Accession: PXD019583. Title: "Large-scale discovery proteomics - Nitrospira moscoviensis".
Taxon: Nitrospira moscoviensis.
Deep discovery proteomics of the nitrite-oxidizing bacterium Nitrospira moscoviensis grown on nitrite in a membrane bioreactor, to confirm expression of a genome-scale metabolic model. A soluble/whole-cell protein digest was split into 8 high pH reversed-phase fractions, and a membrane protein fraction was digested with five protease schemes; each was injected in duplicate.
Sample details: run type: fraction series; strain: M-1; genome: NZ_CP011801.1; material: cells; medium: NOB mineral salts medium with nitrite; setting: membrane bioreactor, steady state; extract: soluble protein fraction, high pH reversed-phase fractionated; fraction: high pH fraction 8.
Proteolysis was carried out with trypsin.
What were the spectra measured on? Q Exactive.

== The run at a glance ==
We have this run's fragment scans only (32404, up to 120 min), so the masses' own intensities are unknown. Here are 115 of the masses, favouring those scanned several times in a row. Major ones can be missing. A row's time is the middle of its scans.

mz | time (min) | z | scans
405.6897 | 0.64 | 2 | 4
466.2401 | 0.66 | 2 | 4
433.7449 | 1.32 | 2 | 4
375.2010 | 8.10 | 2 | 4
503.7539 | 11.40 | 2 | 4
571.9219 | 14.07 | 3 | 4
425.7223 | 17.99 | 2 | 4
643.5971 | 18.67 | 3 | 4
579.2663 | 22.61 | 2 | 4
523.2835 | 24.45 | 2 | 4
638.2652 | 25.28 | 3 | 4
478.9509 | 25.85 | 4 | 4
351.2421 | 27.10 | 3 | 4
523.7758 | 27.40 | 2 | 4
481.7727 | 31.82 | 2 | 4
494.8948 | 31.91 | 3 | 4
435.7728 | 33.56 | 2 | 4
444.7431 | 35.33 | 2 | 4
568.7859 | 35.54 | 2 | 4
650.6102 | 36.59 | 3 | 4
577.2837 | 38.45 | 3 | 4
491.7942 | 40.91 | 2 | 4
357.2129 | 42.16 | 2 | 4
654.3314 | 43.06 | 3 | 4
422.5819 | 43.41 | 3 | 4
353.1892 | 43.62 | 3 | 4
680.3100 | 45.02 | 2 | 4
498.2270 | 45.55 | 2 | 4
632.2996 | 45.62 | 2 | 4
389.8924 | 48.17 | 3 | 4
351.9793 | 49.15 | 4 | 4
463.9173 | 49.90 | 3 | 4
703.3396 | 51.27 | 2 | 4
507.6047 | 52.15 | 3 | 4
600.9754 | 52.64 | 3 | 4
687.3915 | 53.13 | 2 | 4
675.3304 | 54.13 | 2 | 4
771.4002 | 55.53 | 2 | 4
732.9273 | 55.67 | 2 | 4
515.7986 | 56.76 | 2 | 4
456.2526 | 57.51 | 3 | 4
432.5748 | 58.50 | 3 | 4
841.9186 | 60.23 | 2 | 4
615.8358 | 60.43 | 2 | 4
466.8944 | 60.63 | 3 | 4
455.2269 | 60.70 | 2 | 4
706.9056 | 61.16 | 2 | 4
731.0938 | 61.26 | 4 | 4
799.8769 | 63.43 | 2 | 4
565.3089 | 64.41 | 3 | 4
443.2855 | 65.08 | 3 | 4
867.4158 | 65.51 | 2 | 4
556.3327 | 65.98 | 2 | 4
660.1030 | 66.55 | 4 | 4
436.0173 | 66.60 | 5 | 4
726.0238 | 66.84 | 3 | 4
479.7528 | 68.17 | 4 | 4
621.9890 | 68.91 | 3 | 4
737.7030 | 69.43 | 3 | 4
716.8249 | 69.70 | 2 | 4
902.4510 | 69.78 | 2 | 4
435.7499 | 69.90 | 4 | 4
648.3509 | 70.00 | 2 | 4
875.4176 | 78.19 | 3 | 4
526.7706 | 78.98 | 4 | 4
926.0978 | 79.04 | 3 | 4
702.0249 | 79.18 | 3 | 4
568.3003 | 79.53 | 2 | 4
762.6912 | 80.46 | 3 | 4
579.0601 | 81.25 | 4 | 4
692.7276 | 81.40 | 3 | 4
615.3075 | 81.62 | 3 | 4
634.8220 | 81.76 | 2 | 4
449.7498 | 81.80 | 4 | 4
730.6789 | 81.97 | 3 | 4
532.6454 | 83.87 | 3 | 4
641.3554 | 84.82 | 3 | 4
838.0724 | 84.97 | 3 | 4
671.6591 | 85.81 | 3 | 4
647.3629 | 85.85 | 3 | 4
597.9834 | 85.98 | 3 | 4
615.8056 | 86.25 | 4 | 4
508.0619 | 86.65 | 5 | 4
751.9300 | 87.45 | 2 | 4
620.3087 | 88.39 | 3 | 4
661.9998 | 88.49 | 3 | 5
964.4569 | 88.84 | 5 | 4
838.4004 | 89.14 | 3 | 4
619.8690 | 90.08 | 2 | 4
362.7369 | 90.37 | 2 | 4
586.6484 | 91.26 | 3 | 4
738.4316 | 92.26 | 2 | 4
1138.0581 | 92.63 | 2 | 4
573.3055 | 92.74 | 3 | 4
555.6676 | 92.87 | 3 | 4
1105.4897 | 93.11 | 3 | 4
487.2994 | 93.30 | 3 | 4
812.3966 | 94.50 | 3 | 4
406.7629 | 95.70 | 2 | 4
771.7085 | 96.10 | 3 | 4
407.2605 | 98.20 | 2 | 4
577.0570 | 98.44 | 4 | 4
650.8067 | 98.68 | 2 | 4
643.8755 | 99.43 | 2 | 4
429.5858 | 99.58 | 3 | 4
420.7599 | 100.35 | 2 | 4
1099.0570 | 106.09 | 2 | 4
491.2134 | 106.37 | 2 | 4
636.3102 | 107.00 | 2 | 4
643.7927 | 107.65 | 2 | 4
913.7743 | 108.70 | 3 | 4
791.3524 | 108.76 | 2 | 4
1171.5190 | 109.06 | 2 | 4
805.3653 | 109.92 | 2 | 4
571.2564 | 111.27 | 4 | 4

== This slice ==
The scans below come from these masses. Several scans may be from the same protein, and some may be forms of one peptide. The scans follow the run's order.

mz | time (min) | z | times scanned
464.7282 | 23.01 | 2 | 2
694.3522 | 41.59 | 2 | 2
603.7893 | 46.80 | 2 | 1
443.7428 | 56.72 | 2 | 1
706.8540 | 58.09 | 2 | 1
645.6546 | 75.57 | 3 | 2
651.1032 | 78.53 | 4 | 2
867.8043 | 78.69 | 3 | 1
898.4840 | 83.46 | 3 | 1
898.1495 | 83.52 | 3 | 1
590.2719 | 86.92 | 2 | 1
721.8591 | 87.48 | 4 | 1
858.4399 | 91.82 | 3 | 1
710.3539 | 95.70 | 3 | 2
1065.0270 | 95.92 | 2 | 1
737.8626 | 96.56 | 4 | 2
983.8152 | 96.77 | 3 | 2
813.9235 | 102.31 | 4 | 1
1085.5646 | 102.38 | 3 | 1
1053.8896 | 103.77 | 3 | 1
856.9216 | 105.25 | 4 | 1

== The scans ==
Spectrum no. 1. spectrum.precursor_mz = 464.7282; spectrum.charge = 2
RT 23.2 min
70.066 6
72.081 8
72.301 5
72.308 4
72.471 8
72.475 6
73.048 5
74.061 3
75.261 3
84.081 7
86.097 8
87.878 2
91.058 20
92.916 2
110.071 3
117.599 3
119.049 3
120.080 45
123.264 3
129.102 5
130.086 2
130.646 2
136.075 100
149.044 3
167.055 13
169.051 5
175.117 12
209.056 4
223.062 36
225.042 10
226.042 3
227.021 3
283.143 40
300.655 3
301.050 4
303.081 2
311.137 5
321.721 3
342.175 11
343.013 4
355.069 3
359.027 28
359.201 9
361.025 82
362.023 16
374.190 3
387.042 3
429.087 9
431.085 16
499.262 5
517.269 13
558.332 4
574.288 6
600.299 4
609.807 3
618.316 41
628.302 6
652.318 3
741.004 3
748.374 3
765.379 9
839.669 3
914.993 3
Fragment ions: 175.117 y(1) +R; 359.201 y(3) +PS; 517.269 y(5) +GT; 618.316 y(6) +T; 765.379 y(7) +F; 311.137 b(2) +YF; 342.175 y(3)-NH3; 499.262 y(5)-H2O; 300.655 y(6)-H2O 2+; 374.190 y(7)-H2O 2+; 283.143 a(2); 70.066 Imm-P; 74.061 Imm-T; 120.080 Imm-F; 136.075 Imm-Y
Sequence: YFTGTPSR
Confidence: 99%
Protein: Glutamate synthase [NADPH] large chain (gltB, A0A0K2GHL8)

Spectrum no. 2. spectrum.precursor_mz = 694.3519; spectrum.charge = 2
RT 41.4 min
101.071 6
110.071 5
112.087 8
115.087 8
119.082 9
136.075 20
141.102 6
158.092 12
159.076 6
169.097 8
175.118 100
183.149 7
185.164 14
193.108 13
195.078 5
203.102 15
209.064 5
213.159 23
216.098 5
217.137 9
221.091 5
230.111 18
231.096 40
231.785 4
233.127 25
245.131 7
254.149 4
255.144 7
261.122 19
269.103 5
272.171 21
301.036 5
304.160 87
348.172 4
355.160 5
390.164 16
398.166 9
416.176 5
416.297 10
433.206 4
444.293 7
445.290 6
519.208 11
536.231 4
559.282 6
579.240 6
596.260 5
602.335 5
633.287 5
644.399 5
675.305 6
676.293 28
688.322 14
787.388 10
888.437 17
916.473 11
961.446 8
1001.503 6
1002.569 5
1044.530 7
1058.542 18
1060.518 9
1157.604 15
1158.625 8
Fragment ions: 175.118 y(1) +R; 272.171 y(2) +P; 559.282 y(5) +TGE; 688.322 y(6) +E; 787.388 y(7) +V; 888.437 y(8) +T; 1058.542 y(10) +GL; 1157.604 y(11) +V; 231.096 b(2) +TE; 158.092 y(1)-NH3; 255.144 y(2)-NH3; 203.102 a(2); 112.087 Imm-R-NH3
Sequence: TEVGLTVETGEPR
Confidence: 99%
Protein: Glutamate synthase [NADPH] large chain (gltB, A0A0K2GHL8)

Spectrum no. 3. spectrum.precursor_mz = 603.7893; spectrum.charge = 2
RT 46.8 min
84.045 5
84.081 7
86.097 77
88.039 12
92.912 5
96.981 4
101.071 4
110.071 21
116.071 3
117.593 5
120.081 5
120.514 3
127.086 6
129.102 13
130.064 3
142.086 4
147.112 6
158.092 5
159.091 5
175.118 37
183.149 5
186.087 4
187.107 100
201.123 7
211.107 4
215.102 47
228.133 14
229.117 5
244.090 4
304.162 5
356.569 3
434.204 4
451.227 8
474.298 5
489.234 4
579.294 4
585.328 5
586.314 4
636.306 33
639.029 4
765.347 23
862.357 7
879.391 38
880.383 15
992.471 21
Fragment ions: 175.118 y(1) +R; 304.162 y(2) +E; 451.227 y(3) +F; 636.306 y(5) +GQ; 765.347 y(6) +E; 879.391 y(7) +N; 992.471 y(8) +L; 215.102 b(2) +DV; 158.092 y(1)-NH3; 434.204 y(3)-NH3; 862.357 y(7)-NH3; 88.039 a(1); 187.107 a(2); 186.087 GQ internal; 228.133 LN internal; 244.090 NE internal; 84.045 Imm-E-H2O; 86.097 Imm-L/I; 101.071 Imm-Q; 120.081 Imm-F
Sequence: DVLNEGQFER
Confidence: 99%
Protein: Glutamate synthase [NADPH] large chain (gltB, A0A0K2GHL8)

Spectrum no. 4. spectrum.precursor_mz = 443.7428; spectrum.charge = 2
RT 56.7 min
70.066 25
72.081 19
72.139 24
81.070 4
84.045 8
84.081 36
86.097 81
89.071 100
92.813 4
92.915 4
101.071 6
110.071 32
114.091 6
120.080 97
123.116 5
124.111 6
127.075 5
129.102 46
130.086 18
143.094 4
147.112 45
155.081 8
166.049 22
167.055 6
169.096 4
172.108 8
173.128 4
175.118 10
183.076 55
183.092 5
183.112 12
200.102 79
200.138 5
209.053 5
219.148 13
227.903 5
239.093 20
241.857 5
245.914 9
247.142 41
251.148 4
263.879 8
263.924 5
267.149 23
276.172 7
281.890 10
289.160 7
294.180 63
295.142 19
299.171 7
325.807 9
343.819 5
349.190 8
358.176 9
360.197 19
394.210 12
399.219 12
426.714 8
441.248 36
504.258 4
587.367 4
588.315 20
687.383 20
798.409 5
Fragment ions: 147.112 y(1) +K; 294.180 y(2) +F; 441.248 y(3) +F; 588.315 y(4) +F; 687.383 y(5) +V; 200.102 b(2) +AQ; 299.171 b(3) +V; 129.102 y(1)-H2O; 130.086 y(1)-NH3; 276.172 y(2)-H2O; 798.409 y(6)-NH3; 183.076 b(2)-NH3; 172.108 a(2); 394.210 VFF internal; 72.081 Imm-V; 84.045 Imm-Q-NH3; 84.081 Imm-K-NH3; 101.071 Imm-Q; 120.080 Imm-F
Sequence: AQVFFFK
Confidence: 99%
Protein: Uncharacterized protein (NITMOv2_0253, A0A0K2G7V1)

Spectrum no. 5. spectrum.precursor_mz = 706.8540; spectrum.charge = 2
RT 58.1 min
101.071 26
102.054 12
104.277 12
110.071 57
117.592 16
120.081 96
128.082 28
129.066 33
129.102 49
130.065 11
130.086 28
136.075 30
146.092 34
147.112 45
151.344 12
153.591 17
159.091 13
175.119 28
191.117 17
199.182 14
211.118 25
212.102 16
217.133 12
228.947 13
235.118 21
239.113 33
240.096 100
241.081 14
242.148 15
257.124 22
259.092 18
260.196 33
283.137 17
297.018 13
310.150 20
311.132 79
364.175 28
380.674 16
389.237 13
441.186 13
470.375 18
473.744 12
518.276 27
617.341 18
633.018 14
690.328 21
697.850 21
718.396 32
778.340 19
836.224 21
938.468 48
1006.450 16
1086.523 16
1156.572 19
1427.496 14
Fragment ions: 147.112 y(1) +K; 260.196 y(2) +L; 389.237 y(3) +E; 518.276 y(4) +E; 617.341 y(5) +V; 718.396 y(6) +T; 938.468 y(8) +GY; 1156.572 y(10) +AF; 257.124 b(2) +QQ; 129.102 y(1)-H2O; 130.086 y(1)-NH3; 239.113 b(2)-H2O; 240.096 b(2)-NH3; 310.150 b(3)-H2O; 311.132 b(3)-NH3; 778.340 b(7)-H2O; 1006.450 b(9)-H2O; 101.071 a(1); 697.850 p-H2O 2+; 241.081 EE-H2O internal; 259.092 EE internal; 102.054 Imm-E; 120.081 Imm-F; 136.075 Imm-Y
Sequence: QQAFGYTVEELK
Confidence: 99%
Protein: Glutamate synthase [NADPH] large chain (gltB, A0A0K2GHL8)

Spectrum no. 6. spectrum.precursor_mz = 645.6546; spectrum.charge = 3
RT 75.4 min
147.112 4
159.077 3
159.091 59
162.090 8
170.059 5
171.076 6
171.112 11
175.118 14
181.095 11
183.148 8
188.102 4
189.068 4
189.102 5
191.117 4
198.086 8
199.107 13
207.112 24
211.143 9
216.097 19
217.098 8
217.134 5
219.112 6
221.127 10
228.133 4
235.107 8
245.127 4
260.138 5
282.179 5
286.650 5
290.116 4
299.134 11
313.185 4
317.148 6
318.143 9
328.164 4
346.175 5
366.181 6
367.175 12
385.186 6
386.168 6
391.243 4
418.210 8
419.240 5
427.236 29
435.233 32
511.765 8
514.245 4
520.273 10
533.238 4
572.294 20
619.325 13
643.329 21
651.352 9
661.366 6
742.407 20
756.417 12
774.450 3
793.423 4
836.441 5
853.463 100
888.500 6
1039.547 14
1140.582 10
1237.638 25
Fragment ions: 175.118 y(1) +R; 435.233 y(3) +PY; 572.294 y(4) +H; 286.650 y(4) 2+; 643.329 y(5) +A; 756.417 y(6) +L; 853.463 y(7) +P; 427.236 y(7) 2+; 1039.547 y(8) +W; 520.273 y(8) 2+; 1140.582 y(9) +T; 1237.638 y(10) +P; 619.325 y(10) 2+; 235.107 b(2) +FS; 418.210 y(3)-NH3; 836.441 y(7)-NH3; 511.765 y(8)-NH3 2+; 217.098 b(2)-H2O; 318.143 b(3)-H2O; 533.238 b(5)-H2O; 207.112 a(2); 171.112 PT-CO internal; 181.095 PT-H2O internal; 183.148 PL-CO internal; 188.102 TN-CO internal; 198.086 TN-H2O internal; 199.107 PT internal; 211.143 PL internal; 216.097 TN internal; 217.134 FP-CO internal; 245.127 FP internal; 282.179 PLA internal; 328.164 TFP-H2O internal; 346.175 TFP internal; 367.175 PTW-H2O internal; 385.186 PTW internal; 419.240 PLAH internal; 159.091 Imm-W
Sequence: FSTNTFPTWPLAHPYR
Confidence: 99%
Protein: Glutamate synthase [NADPH] large chain (gltB, A0A0K2GHL8)

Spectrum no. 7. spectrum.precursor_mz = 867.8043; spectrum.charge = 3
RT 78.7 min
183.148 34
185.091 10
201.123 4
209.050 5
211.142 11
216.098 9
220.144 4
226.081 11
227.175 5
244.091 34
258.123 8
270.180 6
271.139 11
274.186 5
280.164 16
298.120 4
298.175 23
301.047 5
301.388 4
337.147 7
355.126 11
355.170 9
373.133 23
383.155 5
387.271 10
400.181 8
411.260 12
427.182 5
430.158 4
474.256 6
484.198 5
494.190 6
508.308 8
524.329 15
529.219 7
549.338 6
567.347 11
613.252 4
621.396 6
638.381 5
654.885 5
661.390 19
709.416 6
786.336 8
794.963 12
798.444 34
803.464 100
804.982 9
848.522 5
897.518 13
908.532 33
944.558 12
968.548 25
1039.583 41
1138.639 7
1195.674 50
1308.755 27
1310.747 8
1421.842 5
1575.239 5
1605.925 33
Fragment ions: 274.186 y(2) +VR; 387.271 y(3) +L; 524.329 y(4) +H; 661.390 y(5) +H; 798.444 y(6) +H; 897.518 y(7) +V; 968.548 y(8) +A; 1039.583 y(9) +A; 1138.639 y(10) +V; 1195.674 y(11) +G; 1308.755 y(12) +L; 654.885 y(12) 2+; 1421.842 y(13) +L; 1605.925 y(15) +PS; 803.464 y(15) 2+; 908.532 y(17) 2+ +PI; 271.139 b(3) +GVN; 400.181 b(4) +E; 529.219 b(5) +E; 786.336 b(7) +WA; 794.963 y(15)-NH3 2+; 383.155 b(4)-NH3; 183.148 PI-CO internal; 185.091 PS internal; 201.123 SL internal; 211.142 PI internal; 216.098 NE-CO internal; 226.081 NE-H2O internal; 227.175 LL internal; 244.091 NE internal; 258.123 WA internal; 270.180 LGV internal; 280.164 IPS-H2O internal; 298.175 IPS internal; 355.126 NEE-H2O internal; 373.133 NEE internal; 411.260 IPSL internal; 508.308 PIPSL internal; 567.347 PSLLGV internal; 621.396 PIPSLL internal
Sequence: GVNEEWAPIPSLLGVAAVHHHLVR
Confidence: 99%
Protein: Glutamate synthase [NADPH] large chain (gltB, A0A0K2GHL8)

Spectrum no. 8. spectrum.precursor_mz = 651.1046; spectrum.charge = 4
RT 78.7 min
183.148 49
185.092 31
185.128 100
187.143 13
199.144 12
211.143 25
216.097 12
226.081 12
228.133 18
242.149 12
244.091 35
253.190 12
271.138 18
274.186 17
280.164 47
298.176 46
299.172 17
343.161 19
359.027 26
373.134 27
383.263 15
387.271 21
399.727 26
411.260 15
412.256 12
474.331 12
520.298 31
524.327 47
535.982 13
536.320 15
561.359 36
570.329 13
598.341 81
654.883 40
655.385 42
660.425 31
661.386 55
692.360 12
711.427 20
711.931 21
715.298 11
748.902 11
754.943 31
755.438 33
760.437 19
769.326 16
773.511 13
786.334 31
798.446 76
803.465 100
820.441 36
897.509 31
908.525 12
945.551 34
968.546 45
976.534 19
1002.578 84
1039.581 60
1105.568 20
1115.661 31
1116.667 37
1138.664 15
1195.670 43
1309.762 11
The same neutral mass as scan 7, at another charge and at about the same time. Shared peaks include that scan's y(7), y(8), y(9), y(10), y(11), y(12) 2+, y(15) 2+ and y(17) 2+.
Fragment ions: 274.186 y(2) +VR; 387.271 y(3) +L; 524.327 y(4) +H; 661.386 y(5) +H; 798.446 y(6) +H; 399.727 y(6) 2+; 897.509 y(7) +V; 968.546 y(8) +A; 1039.581 y(9) +A; 520.298 y(9) 2+; 1138.664 y(10) +V; 1195.670 y(11) +G; 598.341 y(11) 2+; 654.883 y(12) 2+ +L; 711.427 y(13) 2+ +L; 754.943 y(14) 2+ +S; 803.465 y(15) 2+ +P; 535.982 y(15) 3+; 908.525 y(17) 2+ +PI; 271.138 b(3) +GVN; 715.298 b(6) +EEW; 786.334 b(7) +A; 769.326 b(7)-NH3; 183.148 PI-CO internal; 185.092 PS internal; 211.143 PI internal; 216.097 NE-CO internal; 226.081 NE-H2O internal; 228.133 GVA internal; 242.149 VAA internal; 244.091 NE internal; 280.164 IPS-H2O internal; 298.176 IPS internal; 299.172 GVAA internal; 343.161 VNE internal; 373.134 NEE internal; 383.263 LLGV internal; 411.260 IPSL internal; 536.320 y(15) 3+ isotope; 655.385 y(12) 2+ isotope; 711.931 y(13) 2+ isotope; 755.438 y(14) 2+ isotope
Sequence: GVNEEWAPIPSLLGVAAVHHHLVR
Confidence: 99%
Protein: Glutamate synthase [NADPH] large chain (gltB, A0A0K2GHL8)

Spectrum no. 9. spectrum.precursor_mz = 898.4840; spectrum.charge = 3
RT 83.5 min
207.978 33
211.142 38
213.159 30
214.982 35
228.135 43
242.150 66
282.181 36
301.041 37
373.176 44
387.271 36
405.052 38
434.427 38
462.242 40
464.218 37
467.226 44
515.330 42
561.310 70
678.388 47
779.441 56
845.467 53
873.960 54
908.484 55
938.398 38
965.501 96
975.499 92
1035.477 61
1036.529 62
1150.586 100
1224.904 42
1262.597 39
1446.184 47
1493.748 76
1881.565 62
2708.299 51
Fragment ions: 387.271 y(3) +VLR; 515.330 y(4) +Q; 678.388 y(5) +Y; 779.441 y(6) +T; 908.484 y(7) +E; 965.501 y(8) +G; 1036.529 y(9) +A; 1150.586 y(10) +N; 1493.748 y(13) +TLE; 242.150 b(2) +LQ; 1262.597 y(11)-NH3; 462.242 PGGHL internal; 561.310 PGGHLV internal
Sequence: LQPGGHLVVNAITLENAGETYQVLR picked at isotope +1
Confidence: 90%
Protein: Precorrin-6Y C(5,15)-methyltransferase (Decarboxylating) (cobL, A0A0K2GAP8)

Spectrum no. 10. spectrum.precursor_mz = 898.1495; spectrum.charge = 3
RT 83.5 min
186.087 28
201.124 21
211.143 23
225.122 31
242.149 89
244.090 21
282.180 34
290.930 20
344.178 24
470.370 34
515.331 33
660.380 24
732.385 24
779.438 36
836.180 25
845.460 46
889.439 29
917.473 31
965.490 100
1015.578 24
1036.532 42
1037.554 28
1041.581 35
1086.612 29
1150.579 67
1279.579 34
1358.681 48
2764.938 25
Fragment ions: 515.331 y(4); 779.438 y(6) +TY; 965.490 y(8) +GE; 1036.532 y(9) +A; 1150.579 y(10) +N; 242.149 b(2) +LQ; 1015.578 b(10); 1086.612 b(11) +A; 225.122 b(2)-NH3; 186.087 NA internal; 244.090 EN internal; 344.178 TLE internal
Sequence: LQPGGHLVVNAITLENAGETYQVLR
Confidence: 90%
Protein: Precorrin-6Y C(5,15)-methyltransferase (Decarboxylating) (cobL, A0A0K2GAP8)

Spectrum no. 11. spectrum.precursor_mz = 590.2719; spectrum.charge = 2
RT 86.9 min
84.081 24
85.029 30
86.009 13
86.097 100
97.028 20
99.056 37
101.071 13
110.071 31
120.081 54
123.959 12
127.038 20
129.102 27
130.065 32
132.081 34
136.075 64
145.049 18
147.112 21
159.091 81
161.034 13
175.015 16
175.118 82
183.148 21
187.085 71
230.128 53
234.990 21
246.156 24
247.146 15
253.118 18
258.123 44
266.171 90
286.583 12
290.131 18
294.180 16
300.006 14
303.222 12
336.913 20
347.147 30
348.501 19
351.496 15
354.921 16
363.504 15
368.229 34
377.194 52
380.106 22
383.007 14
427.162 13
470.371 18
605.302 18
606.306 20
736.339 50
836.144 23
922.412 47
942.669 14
Fragment ions: 175.118 y(1) +R; 246.156 y(2) +A; 377.194 y(3) +M; 605.302 y(5) +ID; 736.339 y(6) +M; 922.412 y(7) +W; 258.123 b(2) +AW; 230.128 a(2); 86.097 Imm-L/I; 159.091 Imm-W
Sequence: AWWMIDMAR
Confidence: 99%
Protein: Putative Carboxylesterase (NITMOv2_4850, A0A0K2GJT7)

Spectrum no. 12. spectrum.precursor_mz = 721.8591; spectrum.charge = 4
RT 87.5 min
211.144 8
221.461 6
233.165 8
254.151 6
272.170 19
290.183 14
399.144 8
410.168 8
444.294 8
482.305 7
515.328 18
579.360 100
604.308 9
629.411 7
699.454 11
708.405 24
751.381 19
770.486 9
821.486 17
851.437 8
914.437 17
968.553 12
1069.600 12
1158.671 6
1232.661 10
Fragment ions: 444.294 y(4); 515.328 y(5) +A; 699.454 y(7) +AL; 770.486 y(8) +A
Sequence: HFC(+57.02)WHVYKPLDDAAMNQAALALVGR picked at isotope +1
Confidence: 60%
Protein: tRNA pseudouridine synthase A (truA, A0A0K2GGW5), if the peptide is right

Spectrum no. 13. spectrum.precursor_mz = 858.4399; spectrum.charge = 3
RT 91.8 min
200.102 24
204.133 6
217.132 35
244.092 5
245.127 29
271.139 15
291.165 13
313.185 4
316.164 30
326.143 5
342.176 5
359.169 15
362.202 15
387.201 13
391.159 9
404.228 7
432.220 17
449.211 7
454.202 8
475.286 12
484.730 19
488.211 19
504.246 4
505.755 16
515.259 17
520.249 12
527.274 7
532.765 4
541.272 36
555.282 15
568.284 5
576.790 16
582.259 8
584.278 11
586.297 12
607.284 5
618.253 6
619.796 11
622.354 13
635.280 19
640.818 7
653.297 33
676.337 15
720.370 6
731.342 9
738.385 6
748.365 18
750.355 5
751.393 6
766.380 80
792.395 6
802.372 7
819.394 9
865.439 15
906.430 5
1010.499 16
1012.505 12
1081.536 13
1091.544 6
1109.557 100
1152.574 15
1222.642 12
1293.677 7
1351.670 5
Fragment ions: 204.133 y(2) +GK; 291.165 y(3) +S; 362.202 y(4) +A; 475.286 y(5) +L; 622.354 y(6) +F; 751.393 y(7) +E; 865.439 y(8) +N; 1012.505 y(9) +F; 1109.557 y(10) +P; 555.282 y(10) 2+; 1222.642 y(11) +I; 1293.677 y(12) +A; 326.143 b(3) +TSH; 454.202 b(4) +Q; 582.259 b(5) +Q; 653.297 b(6) +A; 766.380 b(7) +L; 432.220 b(8) 2+ +P; 1010.499 b(9) +F; 505.755 b(9) 2+; 1081.536 b(10) +A; 541.272 b(10) 2+; 1152.574 b(11) +A; 576.790 b(11) 2+; 640.818 b(12) 2+ +Q; 1351.670 b(13) +A; 676.337 b(13) 2+; 1091.544 y(10)-H2O; 635.280 b(6)-H2O; 748.365 b(7)-H2O; 738.385 a(7); 200.102 QA internal; 217.132 PF-CO internal; 244.092 NE internal; 245.127 PF internal; 271.139 AAQ internal; 313.185 QAL internal; 316.164 PFA internal; 342.176 AAQA internal; 359.169 PFN internal; 387.201 PFAA internal; 391.159 FNE internal; 488.211 PFNE internal; 504.246 NEFL internal; 515.259 PFAAQ internal; 586.297 PFAAQA internal
Sequence: TSHQQALPFAAQAIPFNEFLASGK
Confidence: 99%
Protein: Uncharacterized protein (NITMOv2_0253, A0A0K2G7V1)

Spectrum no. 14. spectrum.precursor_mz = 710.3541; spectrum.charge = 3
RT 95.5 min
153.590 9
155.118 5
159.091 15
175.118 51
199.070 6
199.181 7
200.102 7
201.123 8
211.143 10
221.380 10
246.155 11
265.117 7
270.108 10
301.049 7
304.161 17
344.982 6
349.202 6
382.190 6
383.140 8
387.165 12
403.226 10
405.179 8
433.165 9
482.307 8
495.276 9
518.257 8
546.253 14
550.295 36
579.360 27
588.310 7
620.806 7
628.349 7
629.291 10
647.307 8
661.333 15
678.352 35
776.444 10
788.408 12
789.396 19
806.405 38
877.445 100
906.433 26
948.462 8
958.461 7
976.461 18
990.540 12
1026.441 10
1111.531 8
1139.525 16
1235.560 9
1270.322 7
Fragment ions: 175.118 y(1) +R; 304.161 y(2) +E; 403.226 y(3) +V; 550.295 y(4) +F; 678.352 y(5) +Q; 806.405 y(6) +Q; 877.445 y(7) +A; 990.540 y(8) +I; 211.143 b(2) +LP; 546.253 b(5) +DGY; 976.461 b(9); 1139.525 b(10) +Y; 661.333 y(5)-NH3; 788.408 y(6)-H2O; 789.396 y(6)-NH3; 518.257 a(5); 948.462 a(9); 1111.531 a(10); 200.102 AQ internal; 270.108 PDG internal
Sequence: LPDGYLTSEYIAQQFVER
Confidence: 99%
Protein: Uncharacterized protein (NITMOv2_0253, A0A0K2G7V1)

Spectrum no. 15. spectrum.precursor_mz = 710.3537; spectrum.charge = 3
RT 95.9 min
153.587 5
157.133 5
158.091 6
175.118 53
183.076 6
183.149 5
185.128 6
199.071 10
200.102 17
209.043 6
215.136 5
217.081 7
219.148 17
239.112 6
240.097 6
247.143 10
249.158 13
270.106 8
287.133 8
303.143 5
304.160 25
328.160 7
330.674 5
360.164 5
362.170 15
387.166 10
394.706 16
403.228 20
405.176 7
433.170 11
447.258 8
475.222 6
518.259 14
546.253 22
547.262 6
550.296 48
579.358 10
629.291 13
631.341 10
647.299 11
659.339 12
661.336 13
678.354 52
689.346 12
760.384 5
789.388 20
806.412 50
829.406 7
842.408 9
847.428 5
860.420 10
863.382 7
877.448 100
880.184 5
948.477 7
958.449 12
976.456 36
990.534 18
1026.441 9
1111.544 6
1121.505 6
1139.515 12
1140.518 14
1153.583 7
Same precursor as scan 14 and at about the same time. The peaks in common include scan 14's y(1), y(2), y(3), y(4), y(5), y(6), y(7) and y(8).
Fragment ions: 175.118 y(1) +R; 304.160 y(2) +E; 403.228 y(3) +V; 550.296 y(4) +F; 678.354 y(5) +Q; 806.412 y(6) +Q; 877.448 y(7) +A; 990.534 y(8) +I; 546.253 b(5); 659.339 b(6) +L; 760.384 b(7) +T; 976.456 b(9) +SE; 1139.515 b(10) +Y; 158.091 y(1)-NH3; 287.133 y(2)-NH3; 330.674 y(5)-H2O 2+; 789.388 y(6)-NH3; 394.706 y(6)-H2O 2+; 860.420 y(7)-NH3; 829.406 b(8)-H2O; 958.449 b(9)-H2O; 1121.505 b(10)-H2O; 183.149 a(2); 518.259 a(5); 631.341 a(6); 157.133 IA-CO internal; 185.128 IA internal; 199.071 SE-H2O internal; 200.102 AQ internal; 215.136 LT internal; 217.081 SE internal; 219.148 FV-CO internal; 247.143 FV internal; 270.106 PDG internal; 328.160 AQQ internal; 433.170 PDGY internal; 647.299 PDGYLT internal; 1140.518 b(10) isotope
Sequence: LPDGYLTSEYIAQQFVER
Confidence: 99%
Protein: Uncharacterized protein (NITMOv2_0253, A0A0K2G7V1)

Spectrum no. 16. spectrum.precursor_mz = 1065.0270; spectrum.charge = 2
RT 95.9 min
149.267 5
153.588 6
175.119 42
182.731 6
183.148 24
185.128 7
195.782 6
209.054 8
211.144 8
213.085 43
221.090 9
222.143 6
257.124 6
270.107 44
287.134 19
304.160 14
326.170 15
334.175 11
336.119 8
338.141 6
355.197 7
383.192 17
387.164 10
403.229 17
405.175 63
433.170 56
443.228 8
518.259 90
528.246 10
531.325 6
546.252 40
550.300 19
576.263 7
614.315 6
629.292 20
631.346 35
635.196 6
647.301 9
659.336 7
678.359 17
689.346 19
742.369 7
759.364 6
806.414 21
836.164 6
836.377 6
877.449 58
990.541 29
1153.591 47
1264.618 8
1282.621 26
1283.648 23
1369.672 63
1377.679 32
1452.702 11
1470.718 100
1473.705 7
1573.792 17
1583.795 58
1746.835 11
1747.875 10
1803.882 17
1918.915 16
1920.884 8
The same neutral mass as scan 15, in a different charge state and at about the same time. Recurring here: scan 15's y(1), y(2), y(3), y(4), y(5), y(6), y(7) and y(8).
Fragment ions: 175.119 y(1) +R; 304.160 y(2) +E; 403.229 y(3) +V; 550.300 y(4) +F; 678.359 y(5) +Q; 806.414 y(6) +Q; 877.449 y(7) +A; 990.541 y(8) +I; 1153.591 y(9) +Y; 1282.621 y(10) +E; 1369.672 y(11) +S; 1470.718 y(12) +T; 1583.795 y(13) +L; 1803.882 y(15) +GY; 1918.915 y(16) +D; 211.144 b(2) +LP; 326.170 b(3) +D; 383.192 b(4) +G; 546.252 b(5) +Y; 659.336 b(6) +L; 287.134 y(2)-NH3; 1264.618 y(10)-H2O; 1452.702 y(12)-H2O; 528.246 b(5)-H2O; 742.369 b(7)-H2O; 183.148 a(2); 355.197 a(4); 518.259 a(5); 631.346 a(6); 185.128 IA internal; 213.085 PD internal; 221.090 GY internal; 257.124 QQ internal; 270.107 PDG internal; 334.175 GYL internal; 336.119 DGY internal; 433.170 PDGY internal; 647.301 PDGYLT internal
Sequence: LPDGYLTSEYIAQQFVER
Confidence: 99%
Protein: Uncharacterized protein (NITMOv2_0253, A0A0K2G7V1)

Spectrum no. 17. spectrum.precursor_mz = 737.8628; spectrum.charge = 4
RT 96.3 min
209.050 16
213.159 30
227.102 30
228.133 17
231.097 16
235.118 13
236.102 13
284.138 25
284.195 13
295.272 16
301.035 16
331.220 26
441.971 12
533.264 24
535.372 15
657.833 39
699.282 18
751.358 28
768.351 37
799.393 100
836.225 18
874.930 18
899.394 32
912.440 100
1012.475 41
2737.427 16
Fragment ions: 331.220 y(2) +RR; 657.833 y(11) 2+; 799.393 y(13) 2+ +PW; 533.264 y(13) 3+; 912.440 y(15) 2+ +PE; 768.351 b(7); 899.394 b(8) +M; 1012.475 b(9) +L; 227.102 PE internal; 235.118 PH internal; 284.138 PW internal
Sequence: SLPHAMMMLIPEPWVANPQMDLDRR
Confidence: 90%
Protein: Glutamate synthase [NADPH] large chain (gltB, A0A0K2GHL8)

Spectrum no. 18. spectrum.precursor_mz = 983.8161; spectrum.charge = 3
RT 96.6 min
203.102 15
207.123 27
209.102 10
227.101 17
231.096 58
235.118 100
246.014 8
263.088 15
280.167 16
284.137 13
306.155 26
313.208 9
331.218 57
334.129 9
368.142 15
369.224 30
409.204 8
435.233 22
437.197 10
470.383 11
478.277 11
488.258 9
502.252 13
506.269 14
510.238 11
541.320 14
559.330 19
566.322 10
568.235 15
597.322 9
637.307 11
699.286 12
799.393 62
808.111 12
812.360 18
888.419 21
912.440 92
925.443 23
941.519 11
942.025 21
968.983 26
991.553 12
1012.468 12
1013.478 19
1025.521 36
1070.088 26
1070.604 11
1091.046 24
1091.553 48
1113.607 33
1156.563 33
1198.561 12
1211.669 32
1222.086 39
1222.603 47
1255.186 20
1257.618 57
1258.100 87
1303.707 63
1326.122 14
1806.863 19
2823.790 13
Fragment ions: 331.218 y(2) +RR; 559.330 y(4) +LD; 280.167 y(4) 2+; 799.393 y(13) 2+; 912.440 y(15) 2+ +PE; 968.983 y(16) 2+ +I; 1025.521 y(17) 2+ +L; 1091.046 y(18) 2+ +M; 1156.563 y(19) 2+ +M; 1222.086 y(20) 2+ +M; 1326.122 y(22) 2+ +HA; 435.233 b(4); 506.269 b(5) +A; 637.307 b(6) +M; 1012.468 b(9) +MML; 1222.603 b(11) +IP; 313.208 y(2)-H2O; 541.320 y(4)-H2O; 1013.478 y(8)-NH3; 1198.561 y(10)-NH3; 1806.863 y(15)-NH3; 488.258 b(5)-H2O; 478.277 a(5); 207.123 PH-CO internal; 209.102 HA internal; 227.101 PE internal; 235.118 PH internal; 263.088 MM internal; 284.137 PW internal; 306.155 PHA internal; 437.197 PHAM internal; 568.235 PHAMM internal; 1091.553 y(18) 2+ isotope
Sequence: SLPHAMMMLIPEPWVANPQMDLDRR picked at isotope +1
Confidence: 99%
Protein: Glutamate synthase [NADPH] large chain (gltB, A0A0K2GHL8)

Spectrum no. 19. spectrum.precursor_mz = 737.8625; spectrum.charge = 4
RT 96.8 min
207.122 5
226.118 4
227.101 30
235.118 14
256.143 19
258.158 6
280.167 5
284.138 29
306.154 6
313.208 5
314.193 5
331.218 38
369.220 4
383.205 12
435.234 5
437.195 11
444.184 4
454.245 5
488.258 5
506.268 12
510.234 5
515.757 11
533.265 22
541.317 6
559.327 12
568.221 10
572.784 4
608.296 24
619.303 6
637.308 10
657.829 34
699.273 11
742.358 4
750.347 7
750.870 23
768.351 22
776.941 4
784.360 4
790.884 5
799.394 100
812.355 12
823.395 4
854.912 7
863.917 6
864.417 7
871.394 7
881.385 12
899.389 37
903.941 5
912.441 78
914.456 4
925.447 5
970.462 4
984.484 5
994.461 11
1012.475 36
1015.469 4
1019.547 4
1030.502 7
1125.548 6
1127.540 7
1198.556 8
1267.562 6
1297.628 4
Same precursor as scan 17 and at about the same time. Recurring here: that scan's b(7), b(8), b(9), y(2), y(11) 2+, y(13) 2+, y(13) 3+ and y(15) 2+.
Fragment ions: 331.218 y(2) +RR; 559.327 y(4) +LD; 280.167 y(4) 2+; 1030.502 y(8); 515.757 y(8) 2+; 572.784 y(9) 2+ +N; 608.296 y(10) 2+ +A; 657.829 y(11) 2+ +V; 750.870 y(12) 2+ +W; 799.394 y(13) 2+ +P; 533.265 y(13) 3+; 863.917 y(14) 2+ +E; 912.441 y(15) 2+ +P; 435.234 b(4); 506.268 b(5) +A; 637.308 b(6) +M; 768.351 b(7) +M; 899.389 b(8) +M; 1012.475 b(9) +L; 1125.548 b(10) +I; 925.447 b(24) 3+; 313.208 y(2)-H2O; 314.193 y(2)-NH3; 541.317 y(4)-H2O; 1198.556 y(10)-NH3; 1297.628 y(11)-NH3; 742.358 y(12)-NH3 2+; 790.884 y(13)-NH3 2+; 854.912 y(14)-H2O 2+; 903.941 y(15)-NH3 2+; 488.258 b(5)-H2O; 619.303 b(6)-H2O; 750.347 b(7)-H2O; 881.385 b(8)-H2O; 994.461 b(9)-H2O; 871.394 a(8); 984.484 a(9); 207.122 PH-CO internal; 226.118 PQ internal; 227.101 PE internal; 235.118 PH internal; 256.143 PW-CO internal; 284.138 PW internal; 306.154 PHA internal; 383.205 PWV internal; 437.195 PHAM internal; 454.245 PWVA internal; 510.234 PEPW internal; 699.273 PHAMMM internal; 864.417 y(14) 2+ isotope
Sequence: SLPHAMMMLIPEPWVANPQMDLDRR
Confidence: 99%
Protein: Glutamate synthase [NADPH] large chain (gltB, A0A0K2GHL8)

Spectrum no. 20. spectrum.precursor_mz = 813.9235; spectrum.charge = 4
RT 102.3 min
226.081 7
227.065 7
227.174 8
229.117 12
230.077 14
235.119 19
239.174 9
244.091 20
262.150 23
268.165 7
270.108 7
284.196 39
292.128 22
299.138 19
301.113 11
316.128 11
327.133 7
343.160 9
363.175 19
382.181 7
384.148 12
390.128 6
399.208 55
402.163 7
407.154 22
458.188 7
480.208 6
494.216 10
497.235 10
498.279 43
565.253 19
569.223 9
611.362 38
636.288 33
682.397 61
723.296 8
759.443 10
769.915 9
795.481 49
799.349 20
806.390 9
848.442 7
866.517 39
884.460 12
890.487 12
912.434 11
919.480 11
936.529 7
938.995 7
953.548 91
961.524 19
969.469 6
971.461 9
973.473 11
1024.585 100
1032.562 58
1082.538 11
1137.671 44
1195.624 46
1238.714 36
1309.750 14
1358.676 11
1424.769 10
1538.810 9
Fragment ions: 262.150 y(2) +SR; 399.208 y(3) +H; 498.279 y(4) +V; 611.362 y(5) +L; 682.397 y(6) +A; 795.481 y(7) +L; 866.517 y(8) +A; 953.548 y(9) +S; 1024.585 y(10) +A; 1137.671 y(11) +L; 1238.714 y(12) +T; 1309.750 y(13) +A; 1424.769 y(14) +D; 1538.810 y(15) +N; 769.915 y(15) 2+; 284.196 b(3) +GLL; 759.443 b(7); 890.487 b(8) +M; 961.524 b(9) +A; 1032.562 b(10) +A; 1195.624 b(11) +Y; 1358.676 b(12) +Y; 382.181 y(3)-NH3; 936.529 y(9)-NH3; 938.995 y(18)-H2O 2+; 227.174 LL internal; 229.117 DL internal; 230.077 ND internal; 235.119 PH internal; 244.091 QD internal; 292.128 YQ internal; 299.138 YY-CO internal; 301.113 NDA internal; 327.133 YY internal; 343.160 DLN internal; 363.175 PHQ internal; 402.163 NDAT internal; 407.154 YQD internal; 458.188 DLND internal; 494.216 PHQM internal; 565.253 PHQMA internal; 636.288 PHQMAA internal
Sequence: GLLLPHQMAAYYQDLNDATLASALALVHSR
Confidence: 99%
Protein: Glutamate synthase [NADPH] large chain (gltB, A0A0K2GHL8)

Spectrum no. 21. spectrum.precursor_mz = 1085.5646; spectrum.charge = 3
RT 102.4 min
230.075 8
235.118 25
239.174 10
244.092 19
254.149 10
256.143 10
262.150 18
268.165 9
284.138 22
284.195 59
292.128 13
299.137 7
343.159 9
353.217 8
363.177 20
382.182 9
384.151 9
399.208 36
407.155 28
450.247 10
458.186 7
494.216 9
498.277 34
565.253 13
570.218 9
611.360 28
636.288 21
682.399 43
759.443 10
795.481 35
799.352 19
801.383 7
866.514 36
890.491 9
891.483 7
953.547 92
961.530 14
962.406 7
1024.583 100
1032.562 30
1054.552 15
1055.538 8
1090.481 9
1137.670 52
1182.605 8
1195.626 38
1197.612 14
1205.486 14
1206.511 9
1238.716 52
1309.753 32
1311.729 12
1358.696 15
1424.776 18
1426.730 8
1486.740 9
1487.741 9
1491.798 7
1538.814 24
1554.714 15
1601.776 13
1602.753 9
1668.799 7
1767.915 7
Fragment ions: 262.150 y(2) +SR; 399.208 y(3) +H; 498.277 y(4) +V; 611.360 y(5) +L; 682.399 y(6) +A; 795.481 y(7) +L; 866.514 y(8) +A; 953.547 y(9) +S; 1024.583 y(10) +A; 1137.670 y(11) +L; 1238.716 y(12) +T; 1309.753 y(13) +A; 1424.776 y(14) +D; 1538.814 y(15) +N; 284.195 b(3) +GLL; 759.443 b(7); 890.491 b(8) +M; 961.530 b(9) +A; 1032.562 b(10) +A; 1195.626 b(11) +Y; 1358.696 b(12) +Y; 1486.740 b(13) +Q; 1601.776 b(14) +D; 801.383 b(14) 2+; 382.182 y(3)-NH3; 1487.741 b(28)-NH3 2+; 230.075 ND internal; 235.118 PH internal; 244.092 QD internal; 292.128 YQ internal; 343.159 DLN internal; 363.177 PHQ internal; 407.155 YQD internal; 458.186 DLND internal; 494.216 PHQM internal; 565.253 PHQMA internal; 570.218 YYQD internal; 636.288 PHQMAA internal
Sequence: GLLLPHQMAAYYQDLNDATLASALALVHSR picked at isotope +2
Confidence: 95%
Protein: Glutamate synthase [NADPH] large chain (gltB, A0A0K2GHL8)

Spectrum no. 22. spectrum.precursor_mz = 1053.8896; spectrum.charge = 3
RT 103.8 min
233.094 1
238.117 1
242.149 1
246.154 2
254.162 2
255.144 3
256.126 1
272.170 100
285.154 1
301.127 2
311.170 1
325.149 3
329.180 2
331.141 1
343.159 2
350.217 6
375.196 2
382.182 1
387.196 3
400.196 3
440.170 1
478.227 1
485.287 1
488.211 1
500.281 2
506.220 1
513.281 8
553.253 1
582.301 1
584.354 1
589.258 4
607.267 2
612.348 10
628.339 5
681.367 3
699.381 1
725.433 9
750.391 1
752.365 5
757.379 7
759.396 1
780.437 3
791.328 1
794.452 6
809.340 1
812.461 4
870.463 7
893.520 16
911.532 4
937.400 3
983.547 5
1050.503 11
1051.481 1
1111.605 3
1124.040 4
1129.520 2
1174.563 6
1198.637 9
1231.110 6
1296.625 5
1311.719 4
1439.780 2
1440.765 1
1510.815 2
Fragment ions: 272.170 y(2) +PR; 387.196 y(3) +D; 500.281 y(4) +L; 628.339 y(5) +Q; 757.379 y(6) +E; 870.463 y(7) +L; 983.547 y(8) +L; 1111.605 y(9) +Q; 1198.637 y(10) +S; 1311.719 y(11) +L; 1439.780 y(12) +Q; 1510.815 y(13) +A; 350.217 b(3) +LVH; 513.281 b(4) +Y; 612.348 b(5) +V; 725.433 b(6) +L; 812.461 b(7) +S; 911.532 b(8) +V; 759.396 b(14) 2+; 254.162 y(2)-H2O; 255.144 y(2)-NH3; 794.452 b(7)-H2O; 893.520 b(8)-H2O; 750.391 b(14)-H2O 2+; 485.287 a(4); 584.354 a(5); 233.094 TM internal; 238.117 PTG-H2O internal; 242.149 QL internal; 256.126 PTG internal; 301.127 HY internal; 311.170 QLS-H2O internal; 329.180 QLS internal; 331.141 MAQ internal; 343.159 PTGS internal; 400.196 VHY internal; 506.220 PTGSY internal; 607.267 PTGSYT internal
Sequence: LVHYVLSVPTGSYTMAQLSQLLEQLDPR picked at isotope +1
Confidence: 99%
Protein: Uncharacterized protein (NITMOv2_0253, A0A0K2G7V1)

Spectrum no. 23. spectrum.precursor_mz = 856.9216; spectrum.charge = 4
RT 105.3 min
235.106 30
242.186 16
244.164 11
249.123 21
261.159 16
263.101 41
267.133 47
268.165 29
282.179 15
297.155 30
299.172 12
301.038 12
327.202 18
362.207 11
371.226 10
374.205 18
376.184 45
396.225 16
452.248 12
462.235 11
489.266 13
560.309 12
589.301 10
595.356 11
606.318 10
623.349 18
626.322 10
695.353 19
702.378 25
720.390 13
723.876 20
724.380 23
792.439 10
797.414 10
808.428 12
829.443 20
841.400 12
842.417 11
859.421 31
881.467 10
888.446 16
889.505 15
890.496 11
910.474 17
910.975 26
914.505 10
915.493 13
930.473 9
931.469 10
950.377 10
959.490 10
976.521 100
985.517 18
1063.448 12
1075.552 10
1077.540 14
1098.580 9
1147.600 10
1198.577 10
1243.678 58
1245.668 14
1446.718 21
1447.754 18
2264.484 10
Fragment ions: 267.133 y(2) +FT; 242.186 b(2) +LK; 371.226 b(3) +E; 985.517 b(9); 723.876 b(13) 2+; 910.474 b(16) 2+ +PLY; 249.123 y(2)-H2O; 362.207 y(3)-H2O; 724.380 b(13) 2+ isotope; 910.975 b(16) 2+ isotope
Sequence: LKETSPESLKDFAPLYYGFMNEFHSLLFT
Confidence: 60%
Protein: Uncharacterized protein (NITMOv2_0253, A0A0K2G7V1), if the peptide is right
Likely interfering peptide: DFLVNLPAQVGGLPAVPAIGWTFGK (3+), giving 263.101 b(2); 376.184 b(3); 452.248 y(4); 589.301 b(5); 695.353 y(6); 702.378 b(6); 808.428 y(7); 976.521 y(9); 1243.678 y(12)

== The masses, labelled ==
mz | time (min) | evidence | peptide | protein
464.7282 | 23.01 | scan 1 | YFTGTPSR | gltB
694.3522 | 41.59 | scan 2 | TEVGLTVETGEPR | gltB
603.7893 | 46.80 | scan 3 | DVLNEGQFER | gltB
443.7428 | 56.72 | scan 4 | AQVFFFK | Uncharacterized protein (A0A0K2G7V1)
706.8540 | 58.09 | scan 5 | QQAFGYTVEELK | gltB
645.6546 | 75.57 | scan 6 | FSTNTFPTWPLAHPYR | gltB
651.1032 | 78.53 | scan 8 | GVNEEWAPIPSLLGVAAVHHHLVR | gltB
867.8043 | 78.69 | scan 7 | GVNEEWAPIPSLLGVAAVHHHLVR | gltB
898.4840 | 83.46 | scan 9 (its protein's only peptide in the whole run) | LQPGGHLVVNAITLENAGETYQVLR picked at isotope +1 | cobL (rests on one peptide)
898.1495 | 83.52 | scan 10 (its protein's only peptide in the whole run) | LQPGGHLVVNAITLENAGETYQVLR | cobL (rests on one peptide)
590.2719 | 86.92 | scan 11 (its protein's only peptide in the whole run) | AWWMIDMAR | Putative Carboxylesterase (A0A0K2GJT7) (rests on one peptide)
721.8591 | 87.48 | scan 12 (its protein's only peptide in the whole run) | HFC(+57.02)WHVYKPLDDAAMNQAALALVGR picked at isotope +1 (uncertain) | truA, if the peptide is right (rests on one peptide)
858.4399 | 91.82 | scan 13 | TSHQQALPFAAQAIPFNEFLASGK | Uncharacterized protein (A0A0K2G7V1)
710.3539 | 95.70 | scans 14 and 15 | LPDGYLTSEYIAQQFVER | Uncharacterized protein (A0A0K2G7V1)
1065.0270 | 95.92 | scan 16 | LPDGYLTSEYIAQQFVER | Uncharacterized protein (A0A0K2G7V1)
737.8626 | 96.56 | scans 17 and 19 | SLPHAMMMLIPEPWVANPQMDLDRR | gltB
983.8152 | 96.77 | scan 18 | SLPHAMMMLIPEPWVANPQMDLDRR picked at isotope +1 | gltB
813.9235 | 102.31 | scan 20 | GLLLPHQMAAYYQDLNDATLASALALVHSR | gltB
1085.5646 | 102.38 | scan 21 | GLLLPHQMAAYYQDLNDATLASALALVHSR picked at isotope +2 | gltB
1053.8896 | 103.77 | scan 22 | LVHYVLSVPTGSYTMAQLSQLLEQLDPR picked at isotope +1 | Uncharacterized protein (A0A0K2G7V1)
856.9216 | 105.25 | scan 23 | LKETSPESLKDFAPLYYGFMNEFHSLLFT (uncertain) | Uncharacterized protein (A0A0K2G7V1), if the peptide is right

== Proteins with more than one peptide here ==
- Scans 1, 2, 3, 5, 6, 7, 8, 17, 18, 19, 20 and 21: 8 peptides of Glutamate synthase [NADPH] large chain (gltB, A0A0K2GHL8). These scans cover residues 158-167, 205-250, 314-338, 472-483, 633-656, 661-673 and 762-769 of its 1506 residues.
- Scans 4, 13, 14, 15, 16 and 22: 4 peptides of Uncharacterized protein (NITMOv2_0253, A0A0K2G7V1). These scans cover residues 15-91 of its 121 residues. Scan 23 may belong here too.